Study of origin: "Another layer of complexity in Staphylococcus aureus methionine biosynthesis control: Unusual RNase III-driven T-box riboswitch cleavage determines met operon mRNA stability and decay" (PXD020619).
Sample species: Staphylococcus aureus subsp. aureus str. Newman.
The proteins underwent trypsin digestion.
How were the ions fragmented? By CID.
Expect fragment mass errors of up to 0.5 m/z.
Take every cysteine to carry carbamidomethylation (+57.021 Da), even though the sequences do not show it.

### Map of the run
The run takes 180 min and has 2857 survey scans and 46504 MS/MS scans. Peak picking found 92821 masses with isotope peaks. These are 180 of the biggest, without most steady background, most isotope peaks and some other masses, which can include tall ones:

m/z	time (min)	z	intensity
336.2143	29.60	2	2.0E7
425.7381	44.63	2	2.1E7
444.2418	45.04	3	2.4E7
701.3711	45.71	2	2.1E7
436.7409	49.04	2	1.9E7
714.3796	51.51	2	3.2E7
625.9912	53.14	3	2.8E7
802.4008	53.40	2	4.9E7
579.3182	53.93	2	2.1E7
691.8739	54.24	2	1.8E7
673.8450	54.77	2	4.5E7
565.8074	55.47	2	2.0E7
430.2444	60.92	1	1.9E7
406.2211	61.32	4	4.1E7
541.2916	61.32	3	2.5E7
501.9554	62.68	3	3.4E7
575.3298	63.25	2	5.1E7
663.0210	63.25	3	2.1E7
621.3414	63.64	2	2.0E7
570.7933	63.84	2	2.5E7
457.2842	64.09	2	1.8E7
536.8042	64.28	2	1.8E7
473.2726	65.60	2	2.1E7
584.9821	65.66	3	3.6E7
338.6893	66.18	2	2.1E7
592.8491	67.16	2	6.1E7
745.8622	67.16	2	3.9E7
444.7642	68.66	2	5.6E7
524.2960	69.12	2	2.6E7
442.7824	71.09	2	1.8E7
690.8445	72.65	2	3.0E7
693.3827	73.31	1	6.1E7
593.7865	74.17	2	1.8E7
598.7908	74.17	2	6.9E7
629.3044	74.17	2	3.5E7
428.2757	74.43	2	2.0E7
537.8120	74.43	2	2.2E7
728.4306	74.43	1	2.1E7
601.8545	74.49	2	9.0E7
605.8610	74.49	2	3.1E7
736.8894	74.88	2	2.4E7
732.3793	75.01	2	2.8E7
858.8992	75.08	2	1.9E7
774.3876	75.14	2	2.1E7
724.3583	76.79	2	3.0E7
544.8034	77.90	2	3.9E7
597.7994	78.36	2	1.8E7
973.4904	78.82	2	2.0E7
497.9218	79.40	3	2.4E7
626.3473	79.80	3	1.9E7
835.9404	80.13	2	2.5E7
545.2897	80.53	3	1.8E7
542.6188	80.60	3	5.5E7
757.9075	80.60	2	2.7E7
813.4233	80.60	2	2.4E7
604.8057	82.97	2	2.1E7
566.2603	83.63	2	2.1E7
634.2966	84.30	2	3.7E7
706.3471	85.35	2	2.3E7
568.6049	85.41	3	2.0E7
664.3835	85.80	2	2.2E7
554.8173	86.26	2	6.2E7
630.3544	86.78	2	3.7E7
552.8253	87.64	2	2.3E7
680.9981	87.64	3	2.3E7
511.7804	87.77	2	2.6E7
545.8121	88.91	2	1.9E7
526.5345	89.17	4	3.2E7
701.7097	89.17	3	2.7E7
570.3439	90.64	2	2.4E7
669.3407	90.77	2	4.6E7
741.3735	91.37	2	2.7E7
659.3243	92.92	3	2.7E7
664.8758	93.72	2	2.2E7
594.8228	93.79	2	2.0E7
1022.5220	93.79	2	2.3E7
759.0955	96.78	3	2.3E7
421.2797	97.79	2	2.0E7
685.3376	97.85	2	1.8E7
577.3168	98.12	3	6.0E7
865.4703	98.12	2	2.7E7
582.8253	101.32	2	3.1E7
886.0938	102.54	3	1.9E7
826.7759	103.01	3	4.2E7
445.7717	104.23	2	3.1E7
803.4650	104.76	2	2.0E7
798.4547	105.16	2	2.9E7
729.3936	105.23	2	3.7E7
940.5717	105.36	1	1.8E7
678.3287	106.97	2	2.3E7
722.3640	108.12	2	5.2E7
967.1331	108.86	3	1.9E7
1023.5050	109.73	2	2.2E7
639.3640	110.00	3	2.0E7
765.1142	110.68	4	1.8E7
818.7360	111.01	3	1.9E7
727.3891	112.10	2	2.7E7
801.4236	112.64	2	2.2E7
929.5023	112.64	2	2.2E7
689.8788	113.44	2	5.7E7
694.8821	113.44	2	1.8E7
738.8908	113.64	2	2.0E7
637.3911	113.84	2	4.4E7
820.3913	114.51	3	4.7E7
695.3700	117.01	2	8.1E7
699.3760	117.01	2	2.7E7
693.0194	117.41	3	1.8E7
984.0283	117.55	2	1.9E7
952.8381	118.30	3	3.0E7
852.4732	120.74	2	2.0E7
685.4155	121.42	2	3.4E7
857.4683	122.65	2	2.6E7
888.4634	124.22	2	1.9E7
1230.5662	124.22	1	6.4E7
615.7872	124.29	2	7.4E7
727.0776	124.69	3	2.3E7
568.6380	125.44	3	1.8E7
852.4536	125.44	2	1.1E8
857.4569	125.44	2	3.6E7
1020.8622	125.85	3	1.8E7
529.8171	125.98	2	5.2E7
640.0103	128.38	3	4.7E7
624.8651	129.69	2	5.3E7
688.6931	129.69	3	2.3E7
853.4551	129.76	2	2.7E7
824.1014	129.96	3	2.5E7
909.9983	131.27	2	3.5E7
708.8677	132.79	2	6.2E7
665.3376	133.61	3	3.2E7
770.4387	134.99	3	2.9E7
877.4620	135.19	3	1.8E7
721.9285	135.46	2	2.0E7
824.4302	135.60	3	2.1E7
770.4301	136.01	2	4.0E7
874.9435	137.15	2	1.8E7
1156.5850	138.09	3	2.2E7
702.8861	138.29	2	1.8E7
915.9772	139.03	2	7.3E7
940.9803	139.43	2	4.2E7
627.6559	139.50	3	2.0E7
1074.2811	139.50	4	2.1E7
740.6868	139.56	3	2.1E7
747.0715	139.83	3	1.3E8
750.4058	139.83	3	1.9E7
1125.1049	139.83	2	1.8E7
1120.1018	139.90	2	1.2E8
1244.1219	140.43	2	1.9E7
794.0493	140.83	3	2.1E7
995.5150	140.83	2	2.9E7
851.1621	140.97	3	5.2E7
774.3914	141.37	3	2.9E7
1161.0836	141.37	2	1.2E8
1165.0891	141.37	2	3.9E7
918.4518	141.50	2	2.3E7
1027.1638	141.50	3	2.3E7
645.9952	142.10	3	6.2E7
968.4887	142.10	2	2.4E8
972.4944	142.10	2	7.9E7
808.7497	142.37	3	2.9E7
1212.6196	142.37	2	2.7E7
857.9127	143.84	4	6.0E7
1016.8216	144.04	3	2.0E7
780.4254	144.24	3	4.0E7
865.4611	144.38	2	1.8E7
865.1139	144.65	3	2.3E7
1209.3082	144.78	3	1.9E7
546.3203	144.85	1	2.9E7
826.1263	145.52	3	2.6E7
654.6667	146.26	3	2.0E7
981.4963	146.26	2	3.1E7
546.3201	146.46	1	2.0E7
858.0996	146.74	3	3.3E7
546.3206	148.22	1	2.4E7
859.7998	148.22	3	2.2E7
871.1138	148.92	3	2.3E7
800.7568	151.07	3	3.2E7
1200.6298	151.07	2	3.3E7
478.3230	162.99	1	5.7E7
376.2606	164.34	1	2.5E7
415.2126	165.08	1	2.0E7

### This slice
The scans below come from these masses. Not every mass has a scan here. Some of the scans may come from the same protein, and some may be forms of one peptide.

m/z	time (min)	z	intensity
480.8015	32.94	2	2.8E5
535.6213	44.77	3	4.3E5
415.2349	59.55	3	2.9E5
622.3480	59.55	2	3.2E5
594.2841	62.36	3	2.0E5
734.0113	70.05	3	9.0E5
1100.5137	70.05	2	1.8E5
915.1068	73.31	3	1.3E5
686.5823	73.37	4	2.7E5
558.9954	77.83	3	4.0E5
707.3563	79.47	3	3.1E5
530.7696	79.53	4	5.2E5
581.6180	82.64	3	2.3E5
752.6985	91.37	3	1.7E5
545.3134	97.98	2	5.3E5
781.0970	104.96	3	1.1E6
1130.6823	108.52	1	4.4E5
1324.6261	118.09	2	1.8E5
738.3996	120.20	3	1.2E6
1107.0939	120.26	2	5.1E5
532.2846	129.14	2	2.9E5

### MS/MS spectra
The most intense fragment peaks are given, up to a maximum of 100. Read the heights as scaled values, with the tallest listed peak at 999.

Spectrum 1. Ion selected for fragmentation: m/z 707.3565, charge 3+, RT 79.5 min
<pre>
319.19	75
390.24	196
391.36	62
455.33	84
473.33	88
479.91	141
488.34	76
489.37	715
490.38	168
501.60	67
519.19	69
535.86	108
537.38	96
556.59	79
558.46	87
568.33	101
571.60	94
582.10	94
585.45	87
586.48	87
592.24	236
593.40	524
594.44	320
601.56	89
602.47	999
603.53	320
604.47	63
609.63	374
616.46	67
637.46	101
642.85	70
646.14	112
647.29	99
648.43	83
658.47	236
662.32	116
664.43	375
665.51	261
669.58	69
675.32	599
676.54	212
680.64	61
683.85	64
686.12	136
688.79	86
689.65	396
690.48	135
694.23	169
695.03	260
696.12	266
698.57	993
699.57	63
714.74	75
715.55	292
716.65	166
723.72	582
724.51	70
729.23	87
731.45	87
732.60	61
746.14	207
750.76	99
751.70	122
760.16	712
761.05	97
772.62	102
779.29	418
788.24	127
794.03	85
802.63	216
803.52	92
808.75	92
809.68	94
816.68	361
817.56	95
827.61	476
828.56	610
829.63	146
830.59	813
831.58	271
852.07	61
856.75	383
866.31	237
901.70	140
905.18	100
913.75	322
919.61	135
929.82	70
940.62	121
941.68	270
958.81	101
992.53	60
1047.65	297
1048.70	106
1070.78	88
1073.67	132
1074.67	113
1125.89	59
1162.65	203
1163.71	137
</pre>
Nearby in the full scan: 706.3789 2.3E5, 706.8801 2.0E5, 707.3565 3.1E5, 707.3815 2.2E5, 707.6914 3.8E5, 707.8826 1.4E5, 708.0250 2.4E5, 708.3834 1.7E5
Explained peaks: 319.19: y3 +SGR | 390.24: y4 +A | 489.37: y5 +V | 602.47: y6 +I | 715.55: y7 +I | 830.59: y8 +D | 479.91: y9++ +K | 1073.67: y10 +D | 537.38: y10++ | 723.72: y13++ +PFQ | 788.24: y14++ +E | 856.75: y15++ +H | 913.75: y16++ +N | 609.63: y16+++ | 1047.65: b8 | 1162.65: b9 +D | 582.10: b9++ | 646.14: b10++ +K | 760.16: b12++ +DI | 816.68: b13++ +I | 866.31: b14++ +V | 901.70: b15++ +A | 585.45: y6-NH3 | 601.56: y11++ or b15+++ | 675.32: b5 or y12++ | 490.38: y5 isotope | 603.53: y6 isotope | 716.65: y7 isotope | 831.58: y8 isotope | 1048.70: b8 isotope | 1074.67: y10 isotope | 1163.71: b9 isotope
Candidate: FFNHEPFQDKDIIVASGR
Match confidence: confident
Lower-ranked matches: none in contention
Source protein: Formate dehydrogenase (NWMN_0121, A0A0H3KDH5)

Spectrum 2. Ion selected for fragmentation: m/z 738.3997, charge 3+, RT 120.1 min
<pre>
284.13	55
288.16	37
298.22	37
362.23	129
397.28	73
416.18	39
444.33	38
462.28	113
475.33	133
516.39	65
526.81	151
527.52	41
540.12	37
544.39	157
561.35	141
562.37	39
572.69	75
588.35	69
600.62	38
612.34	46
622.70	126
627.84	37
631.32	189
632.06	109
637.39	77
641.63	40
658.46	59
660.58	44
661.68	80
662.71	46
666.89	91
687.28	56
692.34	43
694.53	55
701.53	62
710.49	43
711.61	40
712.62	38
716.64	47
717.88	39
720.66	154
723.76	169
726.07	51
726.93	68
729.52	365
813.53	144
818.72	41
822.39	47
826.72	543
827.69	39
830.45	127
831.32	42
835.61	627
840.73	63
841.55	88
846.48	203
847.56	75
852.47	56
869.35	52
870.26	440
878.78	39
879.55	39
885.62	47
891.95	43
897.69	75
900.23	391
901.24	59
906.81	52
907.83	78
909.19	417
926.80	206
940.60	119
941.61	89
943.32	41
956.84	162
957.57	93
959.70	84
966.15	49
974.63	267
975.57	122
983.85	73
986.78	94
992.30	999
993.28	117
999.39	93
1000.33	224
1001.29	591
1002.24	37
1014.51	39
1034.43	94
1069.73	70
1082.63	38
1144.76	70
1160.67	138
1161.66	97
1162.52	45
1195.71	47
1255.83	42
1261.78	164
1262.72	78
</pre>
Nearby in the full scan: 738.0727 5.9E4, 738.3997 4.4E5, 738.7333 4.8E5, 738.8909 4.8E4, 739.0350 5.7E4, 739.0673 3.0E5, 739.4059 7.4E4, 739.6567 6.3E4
Explained peaks: 362.23: y3 +NTK | 475.33: y4 +L | 588.35: y5 +L | 830.45: y7 +NQ | 959.70: y8 +E | 1144.76: y10 +GQ | 637.39: y11++ +E | 835.61: y15++ | 909.19: y16++ +F | 1001.29: y18++ +AL | 284.13: b3 +IVA | 397.28: b4 +L | 544.39: b5 +F | 841.55: b8 +PEA | 940.60: b9 +V | 870.26: b16++ | 926.80: b17++ +L | 1034.43: b19++ +NT | 974.63: b18-H2O++ | 831.32: y7 isotope | 941.61: b9 isotope
Candidate: IVALFPEAVEGQENQLLNTK
Match confidence: confident
Lower-ranked matches: none in contention
Source protein: Formate dehydrogenase (NWMN_0121, A0A0H3KDH5)

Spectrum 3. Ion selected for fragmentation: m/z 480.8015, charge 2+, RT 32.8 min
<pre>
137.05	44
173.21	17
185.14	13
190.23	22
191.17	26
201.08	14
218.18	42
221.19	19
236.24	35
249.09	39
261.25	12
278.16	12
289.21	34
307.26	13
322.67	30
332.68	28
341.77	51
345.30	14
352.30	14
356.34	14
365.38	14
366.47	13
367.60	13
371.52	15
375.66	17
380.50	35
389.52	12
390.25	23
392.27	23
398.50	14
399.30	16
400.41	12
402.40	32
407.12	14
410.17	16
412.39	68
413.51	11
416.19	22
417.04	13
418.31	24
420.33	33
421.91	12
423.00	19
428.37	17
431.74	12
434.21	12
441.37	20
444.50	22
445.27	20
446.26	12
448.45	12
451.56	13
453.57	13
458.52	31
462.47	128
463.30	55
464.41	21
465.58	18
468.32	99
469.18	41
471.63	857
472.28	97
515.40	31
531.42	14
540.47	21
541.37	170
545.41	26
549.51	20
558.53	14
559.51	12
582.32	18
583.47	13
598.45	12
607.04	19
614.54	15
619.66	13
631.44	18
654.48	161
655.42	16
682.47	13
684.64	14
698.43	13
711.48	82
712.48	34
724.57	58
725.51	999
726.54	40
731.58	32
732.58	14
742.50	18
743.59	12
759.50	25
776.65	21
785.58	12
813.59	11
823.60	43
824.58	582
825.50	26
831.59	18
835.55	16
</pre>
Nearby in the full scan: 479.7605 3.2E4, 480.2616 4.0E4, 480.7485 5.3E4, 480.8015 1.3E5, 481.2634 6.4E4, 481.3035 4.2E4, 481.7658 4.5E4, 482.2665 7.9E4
Explained peaks: 412.39: y3 +NLR(+10) | 541.37: y4 +E | 654.48: y5 +I | 725.51: y6 +A | 824.58: y7 +V | 236.24: b2 +K(+8)V | 420.33: b4 +AI | 549.51: b5 +E | 776.65: b7 +NL | 218.18: b2-H2O | 289.21: b3-H2O | 402.40: b4-H2O | 759.50: b7-NH3 | 471.63: precursor-H2O++ | 413.51: y3 isotope | 655.42: y5 isotope | 726.54: y6 isotope | 825.50: y7 isotope
Candidate: K(+8)VAIENLR(+10)
Match confidence: confident
Lower-ranked matches: none in contention
Source protein: ATP-dependent 6-phosphofructokinase (pfkA, A6QHN3)

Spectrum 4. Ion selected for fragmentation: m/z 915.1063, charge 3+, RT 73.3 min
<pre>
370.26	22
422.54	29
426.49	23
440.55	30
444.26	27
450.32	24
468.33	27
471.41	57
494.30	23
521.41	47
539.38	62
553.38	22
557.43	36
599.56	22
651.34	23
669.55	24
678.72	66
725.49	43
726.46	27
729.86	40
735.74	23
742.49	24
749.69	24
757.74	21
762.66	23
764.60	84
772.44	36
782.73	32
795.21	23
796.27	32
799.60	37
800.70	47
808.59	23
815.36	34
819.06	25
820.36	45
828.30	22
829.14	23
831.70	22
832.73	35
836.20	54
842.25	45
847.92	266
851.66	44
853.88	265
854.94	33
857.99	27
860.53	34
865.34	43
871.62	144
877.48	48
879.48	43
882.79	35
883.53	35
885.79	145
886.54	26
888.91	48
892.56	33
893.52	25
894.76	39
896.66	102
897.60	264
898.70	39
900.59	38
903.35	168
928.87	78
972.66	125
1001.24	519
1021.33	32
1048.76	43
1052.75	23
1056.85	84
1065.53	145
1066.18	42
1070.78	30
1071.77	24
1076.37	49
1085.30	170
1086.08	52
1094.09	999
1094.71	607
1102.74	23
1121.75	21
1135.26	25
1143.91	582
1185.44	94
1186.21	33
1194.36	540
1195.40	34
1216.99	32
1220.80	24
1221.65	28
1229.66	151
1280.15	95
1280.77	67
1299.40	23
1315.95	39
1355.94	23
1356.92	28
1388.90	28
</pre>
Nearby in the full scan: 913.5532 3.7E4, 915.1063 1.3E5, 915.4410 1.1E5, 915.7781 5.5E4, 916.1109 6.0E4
Explained peaks: 764.60: y14++ | 972.66: y18++ | 1001.24: y19++ +G | 1065.53: y20++ +E | 1094.09: y21++ +G | 1143.91: y22++ +V | 1194.36: y23++ +T | 1229.66: y24++ +A | 1280.15: y25++ +T | 853.88: y25+++ | 557.43: b6 | 847.92: y25-H2O+++ | 871.62: y26-H2O+++ | 885.79: y16++ or y8 | 1056.85: y20-H2O++ or y20-NH3++ | 1085.30: y21-H2O++ or y21-NH3++ | 1185.44: y23-H2O++ or y23-NH3++
Candidate: IATATVGEGSSNQGDFHEGLNFAGVHK
Match confidence: confident
Lower-ranked matches: none in contention
Source protein: 2-oxoisovalerate dehydrogenase subunit alpha (NWMN_1423, A0A0H3K8A9)

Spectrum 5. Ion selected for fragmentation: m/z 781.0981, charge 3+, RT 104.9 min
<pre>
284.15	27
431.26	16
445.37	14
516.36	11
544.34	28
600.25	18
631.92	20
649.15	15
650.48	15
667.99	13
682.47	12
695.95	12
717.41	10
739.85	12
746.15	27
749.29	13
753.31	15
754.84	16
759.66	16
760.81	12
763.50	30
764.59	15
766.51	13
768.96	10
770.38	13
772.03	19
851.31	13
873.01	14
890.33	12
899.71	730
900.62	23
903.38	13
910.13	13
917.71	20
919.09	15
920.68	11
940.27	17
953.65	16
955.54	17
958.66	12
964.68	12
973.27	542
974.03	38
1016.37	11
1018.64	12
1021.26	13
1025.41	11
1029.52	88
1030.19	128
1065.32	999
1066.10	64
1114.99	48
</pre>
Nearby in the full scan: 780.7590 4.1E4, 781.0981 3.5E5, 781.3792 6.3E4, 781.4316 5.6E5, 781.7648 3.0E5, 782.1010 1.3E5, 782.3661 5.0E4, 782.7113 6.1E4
Compared with scan 2, the neutral mass is about 128.10 Da heavier. Shared peaks include that scan's b3 and b5. Shifted by that mass, divided by the ion's charge: that scan's y15++ to 899.71 (y16++ here), y16++ to 973.27 (y17++ here), y18++ to 1065.32 (y19++ here).
Explained peaks: 899.71: y16++ | 973.27: y17++ +F | 1029.52: y18++ +L | 1065.32: y19++ +A | 1114.99: y20++ +V | 284.15: b3 +IVA | 544.34: b5 +LF
Candidate: IVALFPEAVEGQENQLLNTKK
Match confidence: probable
Lower-ranked matches: none in contention
Source protein: Formate dehydrogenase (NWMN_0121, A0A0H3KDH5)

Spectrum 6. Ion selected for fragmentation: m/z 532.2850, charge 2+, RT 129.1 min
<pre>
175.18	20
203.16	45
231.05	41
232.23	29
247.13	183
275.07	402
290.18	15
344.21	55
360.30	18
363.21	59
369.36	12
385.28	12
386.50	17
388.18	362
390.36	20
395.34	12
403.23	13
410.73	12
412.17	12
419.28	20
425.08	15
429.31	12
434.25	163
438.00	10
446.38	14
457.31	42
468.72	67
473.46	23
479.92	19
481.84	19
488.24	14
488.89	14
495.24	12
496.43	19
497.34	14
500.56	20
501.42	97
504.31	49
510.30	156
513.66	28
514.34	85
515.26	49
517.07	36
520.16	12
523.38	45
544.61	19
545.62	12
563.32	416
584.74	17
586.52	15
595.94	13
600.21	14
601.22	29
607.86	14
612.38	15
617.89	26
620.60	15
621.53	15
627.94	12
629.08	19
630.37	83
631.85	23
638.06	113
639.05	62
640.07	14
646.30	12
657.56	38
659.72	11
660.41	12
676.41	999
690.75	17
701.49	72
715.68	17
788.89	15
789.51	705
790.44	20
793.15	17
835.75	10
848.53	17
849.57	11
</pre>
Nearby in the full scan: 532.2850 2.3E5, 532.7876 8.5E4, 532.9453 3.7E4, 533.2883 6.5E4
Explained peaks: 175.18: y1 +R | 232.23: y2 +G | 363.21: y3 +M | 434.25: y4 +A | 563.32: y5 +E | 676.41: y6 +I | 789.51: y7 +I | 275.07: b2 +(+26)-TF | 388.18: b3 +I | 501.42: b4 +I | 630.37: b5 +E | 701.49: b6 +A | 247.13: a2 | 473.46: a4 | 523.38: precursor-H2O++ | 790.44: y7 isotope
Candidate: (+26)-TFIIEAMGR
Match confidence: probable
Lower-ranked matches: none in contention
Source protein: ATP-dependent 6-phosphofructokinase (pfkA, A6QHN3)

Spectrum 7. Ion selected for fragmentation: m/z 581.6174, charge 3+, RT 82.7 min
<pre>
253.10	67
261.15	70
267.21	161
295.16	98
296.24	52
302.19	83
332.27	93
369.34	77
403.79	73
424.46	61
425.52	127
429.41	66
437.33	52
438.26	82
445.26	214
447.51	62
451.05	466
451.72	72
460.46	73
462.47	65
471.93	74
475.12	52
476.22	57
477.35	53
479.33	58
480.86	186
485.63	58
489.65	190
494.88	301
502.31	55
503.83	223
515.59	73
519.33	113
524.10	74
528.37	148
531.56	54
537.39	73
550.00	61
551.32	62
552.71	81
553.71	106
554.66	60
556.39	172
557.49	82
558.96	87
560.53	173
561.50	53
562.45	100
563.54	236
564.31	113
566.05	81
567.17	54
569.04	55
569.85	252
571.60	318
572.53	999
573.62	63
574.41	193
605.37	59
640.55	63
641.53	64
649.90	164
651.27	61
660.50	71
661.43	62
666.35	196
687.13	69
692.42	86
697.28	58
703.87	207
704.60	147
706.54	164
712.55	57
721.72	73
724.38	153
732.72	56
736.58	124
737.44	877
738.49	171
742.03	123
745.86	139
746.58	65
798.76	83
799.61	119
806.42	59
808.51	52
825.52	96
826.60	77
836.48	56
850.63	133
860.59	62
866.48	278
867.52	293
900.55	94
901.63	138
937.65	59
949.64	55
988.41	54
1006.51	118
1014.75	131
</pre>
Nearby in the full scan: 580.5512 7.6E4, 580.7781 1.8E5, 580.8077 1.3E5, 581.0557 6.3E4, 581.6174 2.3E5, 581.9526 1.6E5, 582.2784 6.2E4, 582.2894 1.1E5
Explained peaks: 261.15: y2 +NK | 332.27: y3 +A | 445.26: y4 +L | 574.41: y5 +E | 737.44: y6 +Y | 850.63: y7 +L | 937.65: y8 +S | 745.86: y12++ | 253.10: b2 +DH | 528.37: b4 +KF | 806.42: b6 +DY | 1006.51: b8 +SL | 503.83: b8++ | 649.90: b10++ +YE | 706.54: b11++ +L | 742.03: b12++ +A | 556.39: y5-H2O | 494.88: b8-H2O++ or b12+++ | 557.49: y5-H2O isotope | 738.49: y6 isotope
Candidate: DHKFDYSLYELANK
Match confidence: confident
Lower-ranked matches: none in contention
Source protein: ATP-dependent 6-phosphofructokinase (pfkA, A6QHN3)

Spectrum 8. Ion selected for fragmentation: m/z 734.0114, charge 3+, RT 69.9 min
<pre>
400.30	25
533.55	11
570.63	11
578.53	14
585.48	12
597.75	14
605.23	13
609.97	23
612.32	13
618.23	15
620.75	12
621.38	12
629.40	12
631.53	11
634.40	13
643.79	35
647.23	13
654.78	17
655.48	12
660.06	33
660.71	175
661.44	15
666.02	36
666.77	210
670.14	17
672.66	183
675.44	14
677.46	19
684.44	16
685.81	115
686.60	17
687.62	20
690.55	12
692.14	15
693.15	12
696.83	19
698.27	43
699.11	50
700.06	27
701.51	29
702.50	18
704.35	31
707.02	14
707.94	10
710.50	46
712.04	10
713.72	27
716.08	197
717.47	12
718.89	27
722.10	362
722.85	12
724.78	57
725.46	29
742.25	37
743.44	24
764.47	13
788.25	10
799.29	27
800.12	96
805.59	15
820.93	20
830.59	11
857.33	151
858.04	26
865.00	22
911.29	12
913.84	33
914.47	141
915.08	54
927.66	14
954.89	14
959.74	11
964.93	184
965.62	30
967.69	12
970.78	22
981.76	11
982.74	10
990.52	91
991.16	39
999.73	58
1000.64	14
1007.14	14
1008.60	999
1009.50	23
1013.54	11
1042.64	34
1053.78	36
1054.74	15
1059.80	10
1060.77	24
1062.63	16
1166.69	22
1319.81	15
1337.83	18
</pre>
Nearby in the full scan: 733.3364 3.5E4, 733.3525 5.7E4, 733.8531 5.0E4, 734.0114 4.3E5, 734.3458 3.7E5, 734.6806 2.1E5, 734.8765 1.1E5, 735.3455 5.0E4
Explained peaks: 685.81: y11++ | 800.12: y13++ +DI | 857.33: y14++ +D | 914.47: y15++ +N | 964.93: y16++ +T | 672.66: y17+++ +S | 725.46: y6-H2O | 666.77: y17-H2O+++ | 1008.60: y17++ or b18++
Candidate: ALSTNDDIETACR(+10)PFQEGR(+10)
Match confidence: confident
Lower-ranked matches: none in contention
Source protein: 3-oxoacyl-[acyl-carrier-protein] synthase 2 (fabF, Q5TKS0)

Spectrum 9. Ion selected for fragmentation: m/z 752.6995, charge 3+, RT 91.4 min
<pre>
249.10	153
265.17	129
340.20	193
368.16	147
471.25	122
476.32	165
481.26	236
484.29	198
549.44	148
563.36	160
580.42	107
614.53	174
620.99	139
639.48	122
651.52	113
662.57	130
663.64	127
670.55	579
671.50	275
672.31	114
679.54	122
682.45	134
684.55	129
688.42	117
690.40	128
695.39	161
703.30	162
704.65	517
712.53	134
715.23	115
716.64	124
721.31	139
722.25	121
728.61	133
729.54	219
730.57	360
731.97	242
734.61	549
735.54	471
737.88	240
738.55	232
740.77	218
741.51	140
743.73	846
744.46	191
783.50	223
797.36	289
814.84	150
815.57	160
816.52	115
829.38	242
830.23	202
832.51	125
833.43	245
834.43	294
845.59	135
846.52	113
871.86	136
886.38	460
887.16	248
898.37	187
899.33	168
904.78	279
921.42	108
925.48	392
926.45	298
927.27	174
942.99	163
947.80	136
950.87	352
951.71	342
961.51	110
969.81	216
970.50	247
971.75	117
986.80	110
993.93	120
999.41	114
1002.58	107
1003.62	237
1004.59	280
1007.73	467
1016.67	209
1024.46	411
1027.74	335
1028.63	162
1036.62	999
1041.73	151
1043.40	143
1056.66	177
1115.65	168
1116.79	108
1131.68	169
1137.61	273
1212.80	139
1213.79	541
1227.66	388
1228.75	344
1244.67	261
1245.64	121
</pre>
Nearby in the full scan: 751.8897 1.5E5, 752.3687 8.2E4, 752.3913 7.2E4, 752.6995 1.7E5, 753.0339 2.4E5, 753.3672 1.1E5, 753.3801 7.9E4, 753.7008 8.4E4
Explained peaks: 730.57: y6 | 845.59: y7 +D | 1016.67: y9 +GN | 744.46: y13++ | 1007.73: y18++ | 1036.62: y19++ +G | 563.36: b11++ | 620.99: b12++ +D | 904.78: b18++ | 898.37: b9 or y16++
Candidate: ALGYGIHGEQVDGNDPLAMYK(+8)
Match confidence: confident
Lower-ranked matches: none in contention
Source protein: 2-oxoisovalerate dehydrogenase subunit alpha (NWMN_1423, A0A0H3K8A9)

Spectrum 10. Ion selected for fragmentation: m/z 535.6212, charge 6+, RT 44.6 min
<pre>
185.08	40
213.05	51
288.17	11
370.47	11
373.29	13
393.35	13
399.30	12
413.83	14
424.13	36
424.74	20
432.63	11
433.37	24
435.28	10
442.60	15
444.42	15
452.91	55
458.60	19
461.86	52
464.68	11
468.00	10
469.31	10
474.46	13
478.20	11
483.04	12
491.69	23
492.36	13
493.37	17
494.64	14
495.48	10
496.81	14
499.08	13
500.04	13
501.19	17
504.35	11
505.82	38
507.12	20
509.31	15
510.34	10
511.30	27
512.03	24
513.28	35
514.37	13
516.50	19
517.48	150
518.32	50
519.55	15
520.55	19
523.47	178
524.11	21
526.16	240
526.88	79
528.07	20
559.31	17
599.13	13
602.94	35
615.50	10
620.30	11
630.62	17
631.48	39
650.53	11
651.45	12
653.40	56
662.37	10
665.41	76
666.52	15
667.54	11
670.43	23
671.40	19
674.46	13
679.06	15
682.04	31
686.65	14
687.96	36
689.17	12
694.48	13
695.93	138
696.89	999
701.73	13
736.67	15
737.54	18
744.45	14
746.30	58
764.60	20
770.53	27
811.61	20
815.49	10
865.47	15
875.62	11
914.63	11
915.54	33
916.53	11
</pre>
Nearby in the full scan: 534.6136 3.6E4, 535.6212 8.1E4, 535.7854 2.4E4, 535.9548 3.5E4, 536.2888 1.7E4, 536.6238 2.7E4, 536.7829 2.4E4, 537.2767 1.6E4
Explained peaks: none
Candidate: no peptide assigned

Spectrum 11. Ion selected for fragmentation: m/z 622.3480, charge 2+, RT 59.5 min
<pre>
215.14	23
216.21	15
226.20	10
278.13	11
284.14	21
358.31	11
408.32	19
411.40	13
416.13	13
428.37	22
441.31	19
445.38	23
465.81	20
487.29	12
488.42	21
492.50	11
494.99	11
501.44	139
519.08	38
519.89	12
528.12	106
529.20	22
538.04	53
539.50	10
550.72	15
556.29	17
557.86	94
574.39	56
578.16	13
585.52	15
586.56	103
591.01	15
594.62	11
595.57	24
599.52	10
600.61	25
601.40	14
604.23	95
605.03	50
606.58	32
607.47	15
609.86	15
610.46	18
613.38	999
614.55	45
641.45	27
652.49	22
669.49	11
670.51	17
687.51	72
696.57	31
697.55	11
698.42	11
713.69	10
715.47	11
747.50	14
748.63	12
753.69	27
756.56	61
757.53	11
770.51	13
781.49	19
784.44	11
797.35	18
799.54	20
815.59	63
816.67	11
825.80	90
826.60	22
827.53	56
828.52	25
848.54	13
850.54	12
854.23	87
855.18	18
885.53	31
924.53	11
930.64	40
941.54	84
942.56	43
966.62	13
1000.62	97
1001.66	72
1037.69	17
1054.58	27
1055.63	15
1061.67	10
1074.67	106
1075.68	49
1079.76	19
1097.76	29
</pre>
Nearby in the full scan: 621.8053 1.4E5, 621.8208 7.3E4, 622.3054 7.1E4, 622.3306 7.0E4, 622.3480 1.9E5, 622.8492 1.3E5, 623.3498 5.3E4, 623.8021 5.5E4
Explained peaks: 445.38: y4 | 574.39: y5 +E | 687.51: y6 +I | 815.59: y7 +K | 930.64: y8 +D | 465.81: y8++ | 501.44: y9++ +A | 557.86: y10++ +I | 799.54: b7 | 428.37: y4-NH3 | 652.49: b6-H2O | 215.14: a2 | 613.38: precursor-H2O++ | 816.67: y7 isotope
Candidate: EIADKIEQGIK
Match confidence: confident
Lower-ranked matches: none in contention
Source protein: ATP-dependent 6-phosphofructokinase (pfkA, A6QHN3)

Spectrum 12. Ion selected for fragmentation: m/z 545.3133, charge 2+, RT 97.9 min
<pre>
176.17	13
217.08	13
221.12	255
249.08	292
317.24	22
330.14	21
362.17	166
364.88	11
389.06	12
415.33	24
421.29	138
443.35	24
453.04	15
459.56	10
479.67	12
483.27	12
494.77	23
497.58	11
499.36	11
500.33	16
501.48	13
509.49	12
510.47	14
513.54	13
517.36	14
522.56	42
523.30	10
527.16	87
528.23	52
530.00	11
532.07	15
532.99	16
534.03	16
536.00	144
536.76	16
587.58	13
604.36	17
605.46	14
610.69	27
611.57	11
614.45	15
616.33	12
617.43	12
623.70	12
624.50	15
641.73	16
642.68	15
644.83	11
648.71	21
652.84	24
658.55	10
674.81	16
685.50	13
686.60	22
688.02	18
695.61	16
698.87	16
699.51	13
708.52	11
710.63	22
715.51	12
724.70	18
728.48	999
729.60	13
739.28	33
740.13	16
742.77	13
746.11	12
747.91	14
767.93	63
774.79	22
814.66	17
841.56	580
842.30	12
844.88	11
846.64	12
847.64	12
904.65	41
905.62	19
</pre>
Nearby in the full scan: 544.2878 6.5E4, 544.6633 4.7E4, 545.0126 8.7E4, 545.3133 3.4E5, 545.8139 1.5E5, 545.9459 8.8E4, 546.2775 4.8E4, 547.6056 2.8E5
Explained peaks: 728.48: y6 | 841.56: y7 +L | 421.29: y7++ | 494.77: y8++ +F | 249.08: b2 +TF | 362.17: b3 +L | 221.12: a2 | 536.00: precursor-H2O++ | 729.60: y6 isotope
Candidate: TFLPELIEK
Match confidence: confident
Lower-ranked matches: none in contention
Source protein: Isoprenyl transferase (uppS, P60476)

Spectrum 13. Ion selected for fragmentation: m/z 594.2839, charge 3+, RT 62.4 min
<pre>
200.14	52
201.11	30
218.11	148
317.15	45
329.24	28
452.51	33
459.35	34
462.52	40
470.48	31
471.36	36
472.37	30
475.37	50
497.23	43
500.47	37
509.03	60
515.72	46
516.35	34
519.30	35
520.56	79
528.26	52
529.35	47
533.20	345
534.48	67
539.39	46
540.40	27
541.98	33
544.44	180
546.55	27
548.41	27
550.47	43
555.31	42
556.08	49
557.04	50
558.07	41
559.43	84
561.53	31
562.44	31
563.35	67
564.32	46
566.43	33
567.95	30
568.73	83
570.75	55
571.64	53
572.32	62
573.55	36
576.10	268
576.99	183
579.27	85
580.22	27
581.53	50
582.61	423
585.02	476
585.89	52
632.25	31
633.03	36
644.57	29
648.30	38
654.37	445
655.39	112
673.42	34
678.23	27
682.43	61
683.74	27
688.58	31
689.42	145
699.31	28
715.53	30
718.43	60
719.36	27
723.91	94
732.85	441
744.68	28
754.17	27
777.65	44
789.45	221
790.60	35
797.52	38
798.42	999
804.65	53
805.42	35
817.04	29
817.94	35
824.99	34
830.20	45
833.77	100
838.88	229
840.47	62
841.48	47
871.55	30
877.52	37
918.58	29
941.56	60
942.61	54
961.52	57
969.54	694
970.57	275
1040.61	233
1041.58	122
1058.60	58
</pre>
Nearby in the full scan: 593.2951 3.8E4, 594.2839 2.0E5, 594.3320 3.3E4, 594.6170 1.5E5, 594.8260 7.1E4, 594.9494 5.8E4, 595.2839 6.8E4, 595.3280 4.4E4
Explained peaks: 475.37: y4 | 689.42: y6 +TL | 877.52: y8 +GM | 732.85: y13++ | 798.42: y14++ +M | 833.77: y15++ +A | 317.15: b3 +NAM | 654.37: b6 +TVH | 961.52: b9 +YSG | 723.91: y13-H2O++ | 789.45: y14-H2O++ or a7 | 655.39: b6 isotope
Candidate: NAMTVHYSGMTLEAQK
Match confidence: confident
Lower-ranked matches: none in contention
Source protein: Formate dehydrogenase (NWMN_0121, A0A0H3KDH5)

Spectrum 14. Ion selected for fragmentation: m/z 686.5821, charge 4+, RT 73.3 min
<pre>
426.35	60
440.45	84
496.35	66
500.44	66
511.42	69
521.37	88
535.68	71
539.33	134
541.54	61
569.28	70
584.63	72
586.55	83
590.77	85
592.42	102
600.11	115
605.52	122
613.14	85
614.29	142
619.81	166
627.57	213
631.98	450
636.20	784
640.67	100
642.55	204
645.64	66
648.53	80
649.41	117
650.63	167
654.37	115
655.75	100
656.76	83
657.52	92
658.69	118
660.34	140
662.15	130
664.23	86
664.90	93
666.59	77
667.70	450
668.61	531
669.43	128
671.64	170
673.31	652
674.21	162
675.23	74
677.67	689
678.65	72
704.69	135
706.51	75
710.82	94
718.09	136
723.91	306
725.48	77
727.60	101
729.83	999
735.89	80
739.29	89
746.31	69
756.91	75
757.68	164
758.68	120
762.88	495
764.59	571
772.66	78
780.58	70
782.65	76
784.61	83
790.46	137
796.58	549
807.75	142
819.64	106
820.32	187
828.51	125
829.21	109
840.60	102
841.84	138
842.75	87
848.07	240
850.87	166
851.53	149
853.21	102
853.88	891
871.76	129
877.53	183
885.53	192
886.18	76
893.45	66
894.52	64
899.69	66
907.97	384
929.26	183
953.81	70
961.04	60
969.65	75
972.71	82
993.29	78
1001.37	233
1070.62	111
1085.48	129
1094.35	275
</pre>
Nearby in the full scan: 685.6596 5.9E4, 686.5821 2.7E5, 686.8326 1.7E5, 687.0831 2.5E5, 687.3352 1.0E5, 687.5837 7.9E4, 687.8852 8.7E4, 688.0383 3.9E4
The same neutral mass as scan 4, in a different charge state and at about the same time. The peaks in common include scan 4's y14++, y18++ and y25+++.
Explained peaks: 511.42: y5 | 735.89: y13++ | 764.59: y14++ +G | 972.71: y18++ | 667.70: y19+++ +G | 729.83: y21+++ +GE | 762.88: y22+++ +V | 796.58: y23+++ +T | 853.88: y25+++ +TA | 614.29: b7 | 539.33: b6-H2O | 725.48: b8-H2O | 885.53: y8 or y16++
Candidate: IATATVGEGSSNQGDFHEGLNFAGVHK
Match confidence: confident
Lower-ranked matches: none in contention
Source protein: 2-oxoisovalerate dehydrogenase subunit alpha (NWMN_1423, A0A0H3K8A9)

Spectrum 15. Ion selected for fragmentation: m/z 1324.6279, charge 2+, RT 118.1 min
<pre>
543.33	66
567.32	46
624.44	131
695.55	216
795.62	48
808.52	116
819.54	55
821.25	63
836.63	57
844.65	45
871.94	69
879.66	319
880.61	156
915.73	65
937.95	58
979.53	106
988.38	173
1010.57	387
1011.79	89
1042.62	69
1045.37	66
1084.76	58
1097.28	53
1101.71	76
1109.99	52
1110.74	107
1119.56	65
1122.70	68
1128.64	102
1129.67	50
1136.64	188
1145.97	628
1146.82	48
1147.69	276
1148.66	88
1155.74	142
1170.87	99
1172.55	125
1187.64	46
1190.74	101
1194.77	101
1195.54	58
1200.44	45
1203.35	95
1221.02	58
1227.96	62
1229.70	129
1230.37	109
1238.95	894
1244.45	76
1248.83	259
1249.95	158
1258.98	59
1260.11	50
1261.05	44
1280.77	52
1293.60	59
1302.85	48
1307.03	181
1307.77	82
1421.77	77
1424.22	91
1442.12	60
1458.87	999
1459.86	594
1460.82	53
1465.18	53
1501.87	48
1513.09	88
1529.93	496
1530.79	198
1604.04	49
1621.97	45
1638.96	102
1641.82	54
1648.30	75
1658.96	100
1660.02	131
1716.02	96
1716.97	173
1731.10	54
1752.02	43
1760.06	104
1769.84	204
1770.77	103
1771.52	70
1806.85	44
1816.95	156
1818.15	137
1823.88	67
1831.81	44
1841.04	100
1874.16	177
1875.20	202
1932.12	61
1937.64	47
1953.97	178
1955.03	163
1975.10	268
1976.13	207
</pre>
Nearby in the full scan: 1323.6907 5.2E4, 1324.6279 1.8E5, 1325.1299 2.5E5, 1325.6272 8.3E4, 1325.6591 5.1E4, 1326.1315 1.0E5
Explained peaks: 567.32: y5 | 624.44: y6 +G | 695.55: y7 +A | 808.52: y8 +I | 879.66: y9 +A | 1010.57: y10 +M | 1147.69: y11 +H | 1248.83: y12 +T | 1458.87: y14 +PI | 1529.93: y15 +A | 1658.96: y16 +E | 1760.06: y17 +T | 1816.95: y18 +G | 1874.16: y19 +G | 1975.10: y20 +T | 988.38: y20++ | 1145.97: y23++ +AMI | 1203.35: y24++ +D | 1238.95: y25++ +A | 1119.56: b12 | 1190.74: b13 +A | 1501.87: b16 +PIT | 1638.96: b17 +H | 1769.84: b18 +M | 1841.04: b19 +A | 1953.97: b20 +I | 1641.82: y16-NH3 | 543.33: b6-H2O | 1172.55: b13-H2O | 1752.02: b18-H2O | 880.61: y9 isotope | 1148.66: y11 isotope | 1249.95: y12 isotope | 1459.86: y14 isotope | 1530.79: y15 isotope | 1770.77: b18 isotope | 1818.15: y18 isotope | 1875.20: y19 isotope | 1955.03: b20 isotope | 1976.13: y20 isotope
Candidate: GDADAMITGGTEAPITHMAIAGFSASR
Match confidence: confident
Lower-ranked matches: none in contention
Source protein: 3-oxoacyl-[acyl-carrier-protein] synthase 2 (fabF, Q5TKS0)

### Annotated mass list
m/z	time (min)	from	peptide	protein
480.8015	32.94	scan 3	K(+8)VAIENLR(+10)	pfkA
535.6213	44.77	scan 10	unlabelled	-
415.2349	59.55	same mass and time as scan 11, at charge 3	EIADKIEQGIK	pfkA
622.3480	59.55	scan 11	EIADKIEQGIK	pfkA
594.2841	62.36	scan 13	NAMTVHYSGMTLEAQK	Formate dehydrogenase (A0A0H3KDH5)
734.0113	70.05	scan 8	ALSTNDDIETACR(+10)PFQEGR(+10)	fabF
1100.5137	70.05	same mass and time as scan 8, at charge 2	ALSTNDDIETACR(+10)PFQEGR(+10)	fabF
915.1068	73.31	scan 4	IATATVGEGSSNQGDFHEGLNFAGVHK	2-oxoisovalerate dehydrogenase subunit alpha (A0A0H3K8A9)
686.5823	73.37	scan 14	IATATVGEGSSNQGDFHEGLNFAGVHK	2-oxoisovalerate dehydrogenase subunit alpha (A0A0H3K8A9)
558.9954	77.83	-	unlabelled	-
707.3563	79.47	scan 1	FFNHEPFQDKDIIVASGR	Formate dehydrogenase (A0A0H3KDH5)
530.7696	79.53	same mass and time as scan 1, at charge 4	FFNHEPFQDKDIIVASGR	Formate dehydrogenase (A0A0H3KDH5)
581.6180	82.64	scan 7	DHKFDYSLYELANK	pfkA
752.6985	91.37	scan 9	ALGYGIHGEQVDGNDPLAMYK(+8)	2-oxoisovalerate dehydrogenase subunit alpha (A0A0H3K8A9)
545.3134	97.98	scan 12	TFLPELIEK	uppS
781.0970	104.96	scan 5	IVALFPEAVEGQENQLLNTKK	Formate dehydrogenase (A0A0H3KDH5)
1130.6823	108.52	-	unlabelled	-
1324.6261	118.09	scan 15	GDADAMITGGTEAPITHMAIAGFSASR	fabF
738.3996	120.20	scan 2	IVALFPEAVEGQENQLLNTK	Formate dehydrogenase (A0A0H3KDH5)
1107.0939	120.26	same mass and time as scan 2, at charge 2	IVALFPEAVEGQENQLLNTK	Formate dehydrogenase (A0A0H3KDH5)
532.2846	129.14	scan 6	(+26)-TFIIEAMGR	pfkA

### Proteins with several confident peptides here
- Scans 1, 2, 5 and 13: 4 peptides of Formate dehydrogenase (NWMN_0121, A0A0H3KDH5). These scans cover residues 3-23, 287-302 and 315-332 of its 341 residues.
- Scans 3, 6, 7 and 11: 4 peptides of ATP-dependent 6-phosphofructokinase (pfkA, A6QHN3). These scans cover residues 83-90, 165-173, 202-212 and 306-319 of its 322 residues.
- Scans 4, 9 and 14: 2 peptides of 2-oxoisovalerate dehydrogenase subunit alpha (NWMN_1423, A0A0H3K8A9). These scans cover residues 144-170 and 201-221 of its 330 residues.
- Scans 8 and 15: 2 peptides of 3-oxoacyl-[acyl-carrier-protein] synthase 2 (fabF, Q5TKS0). These scans cover residues 175-220 of its 403 residues.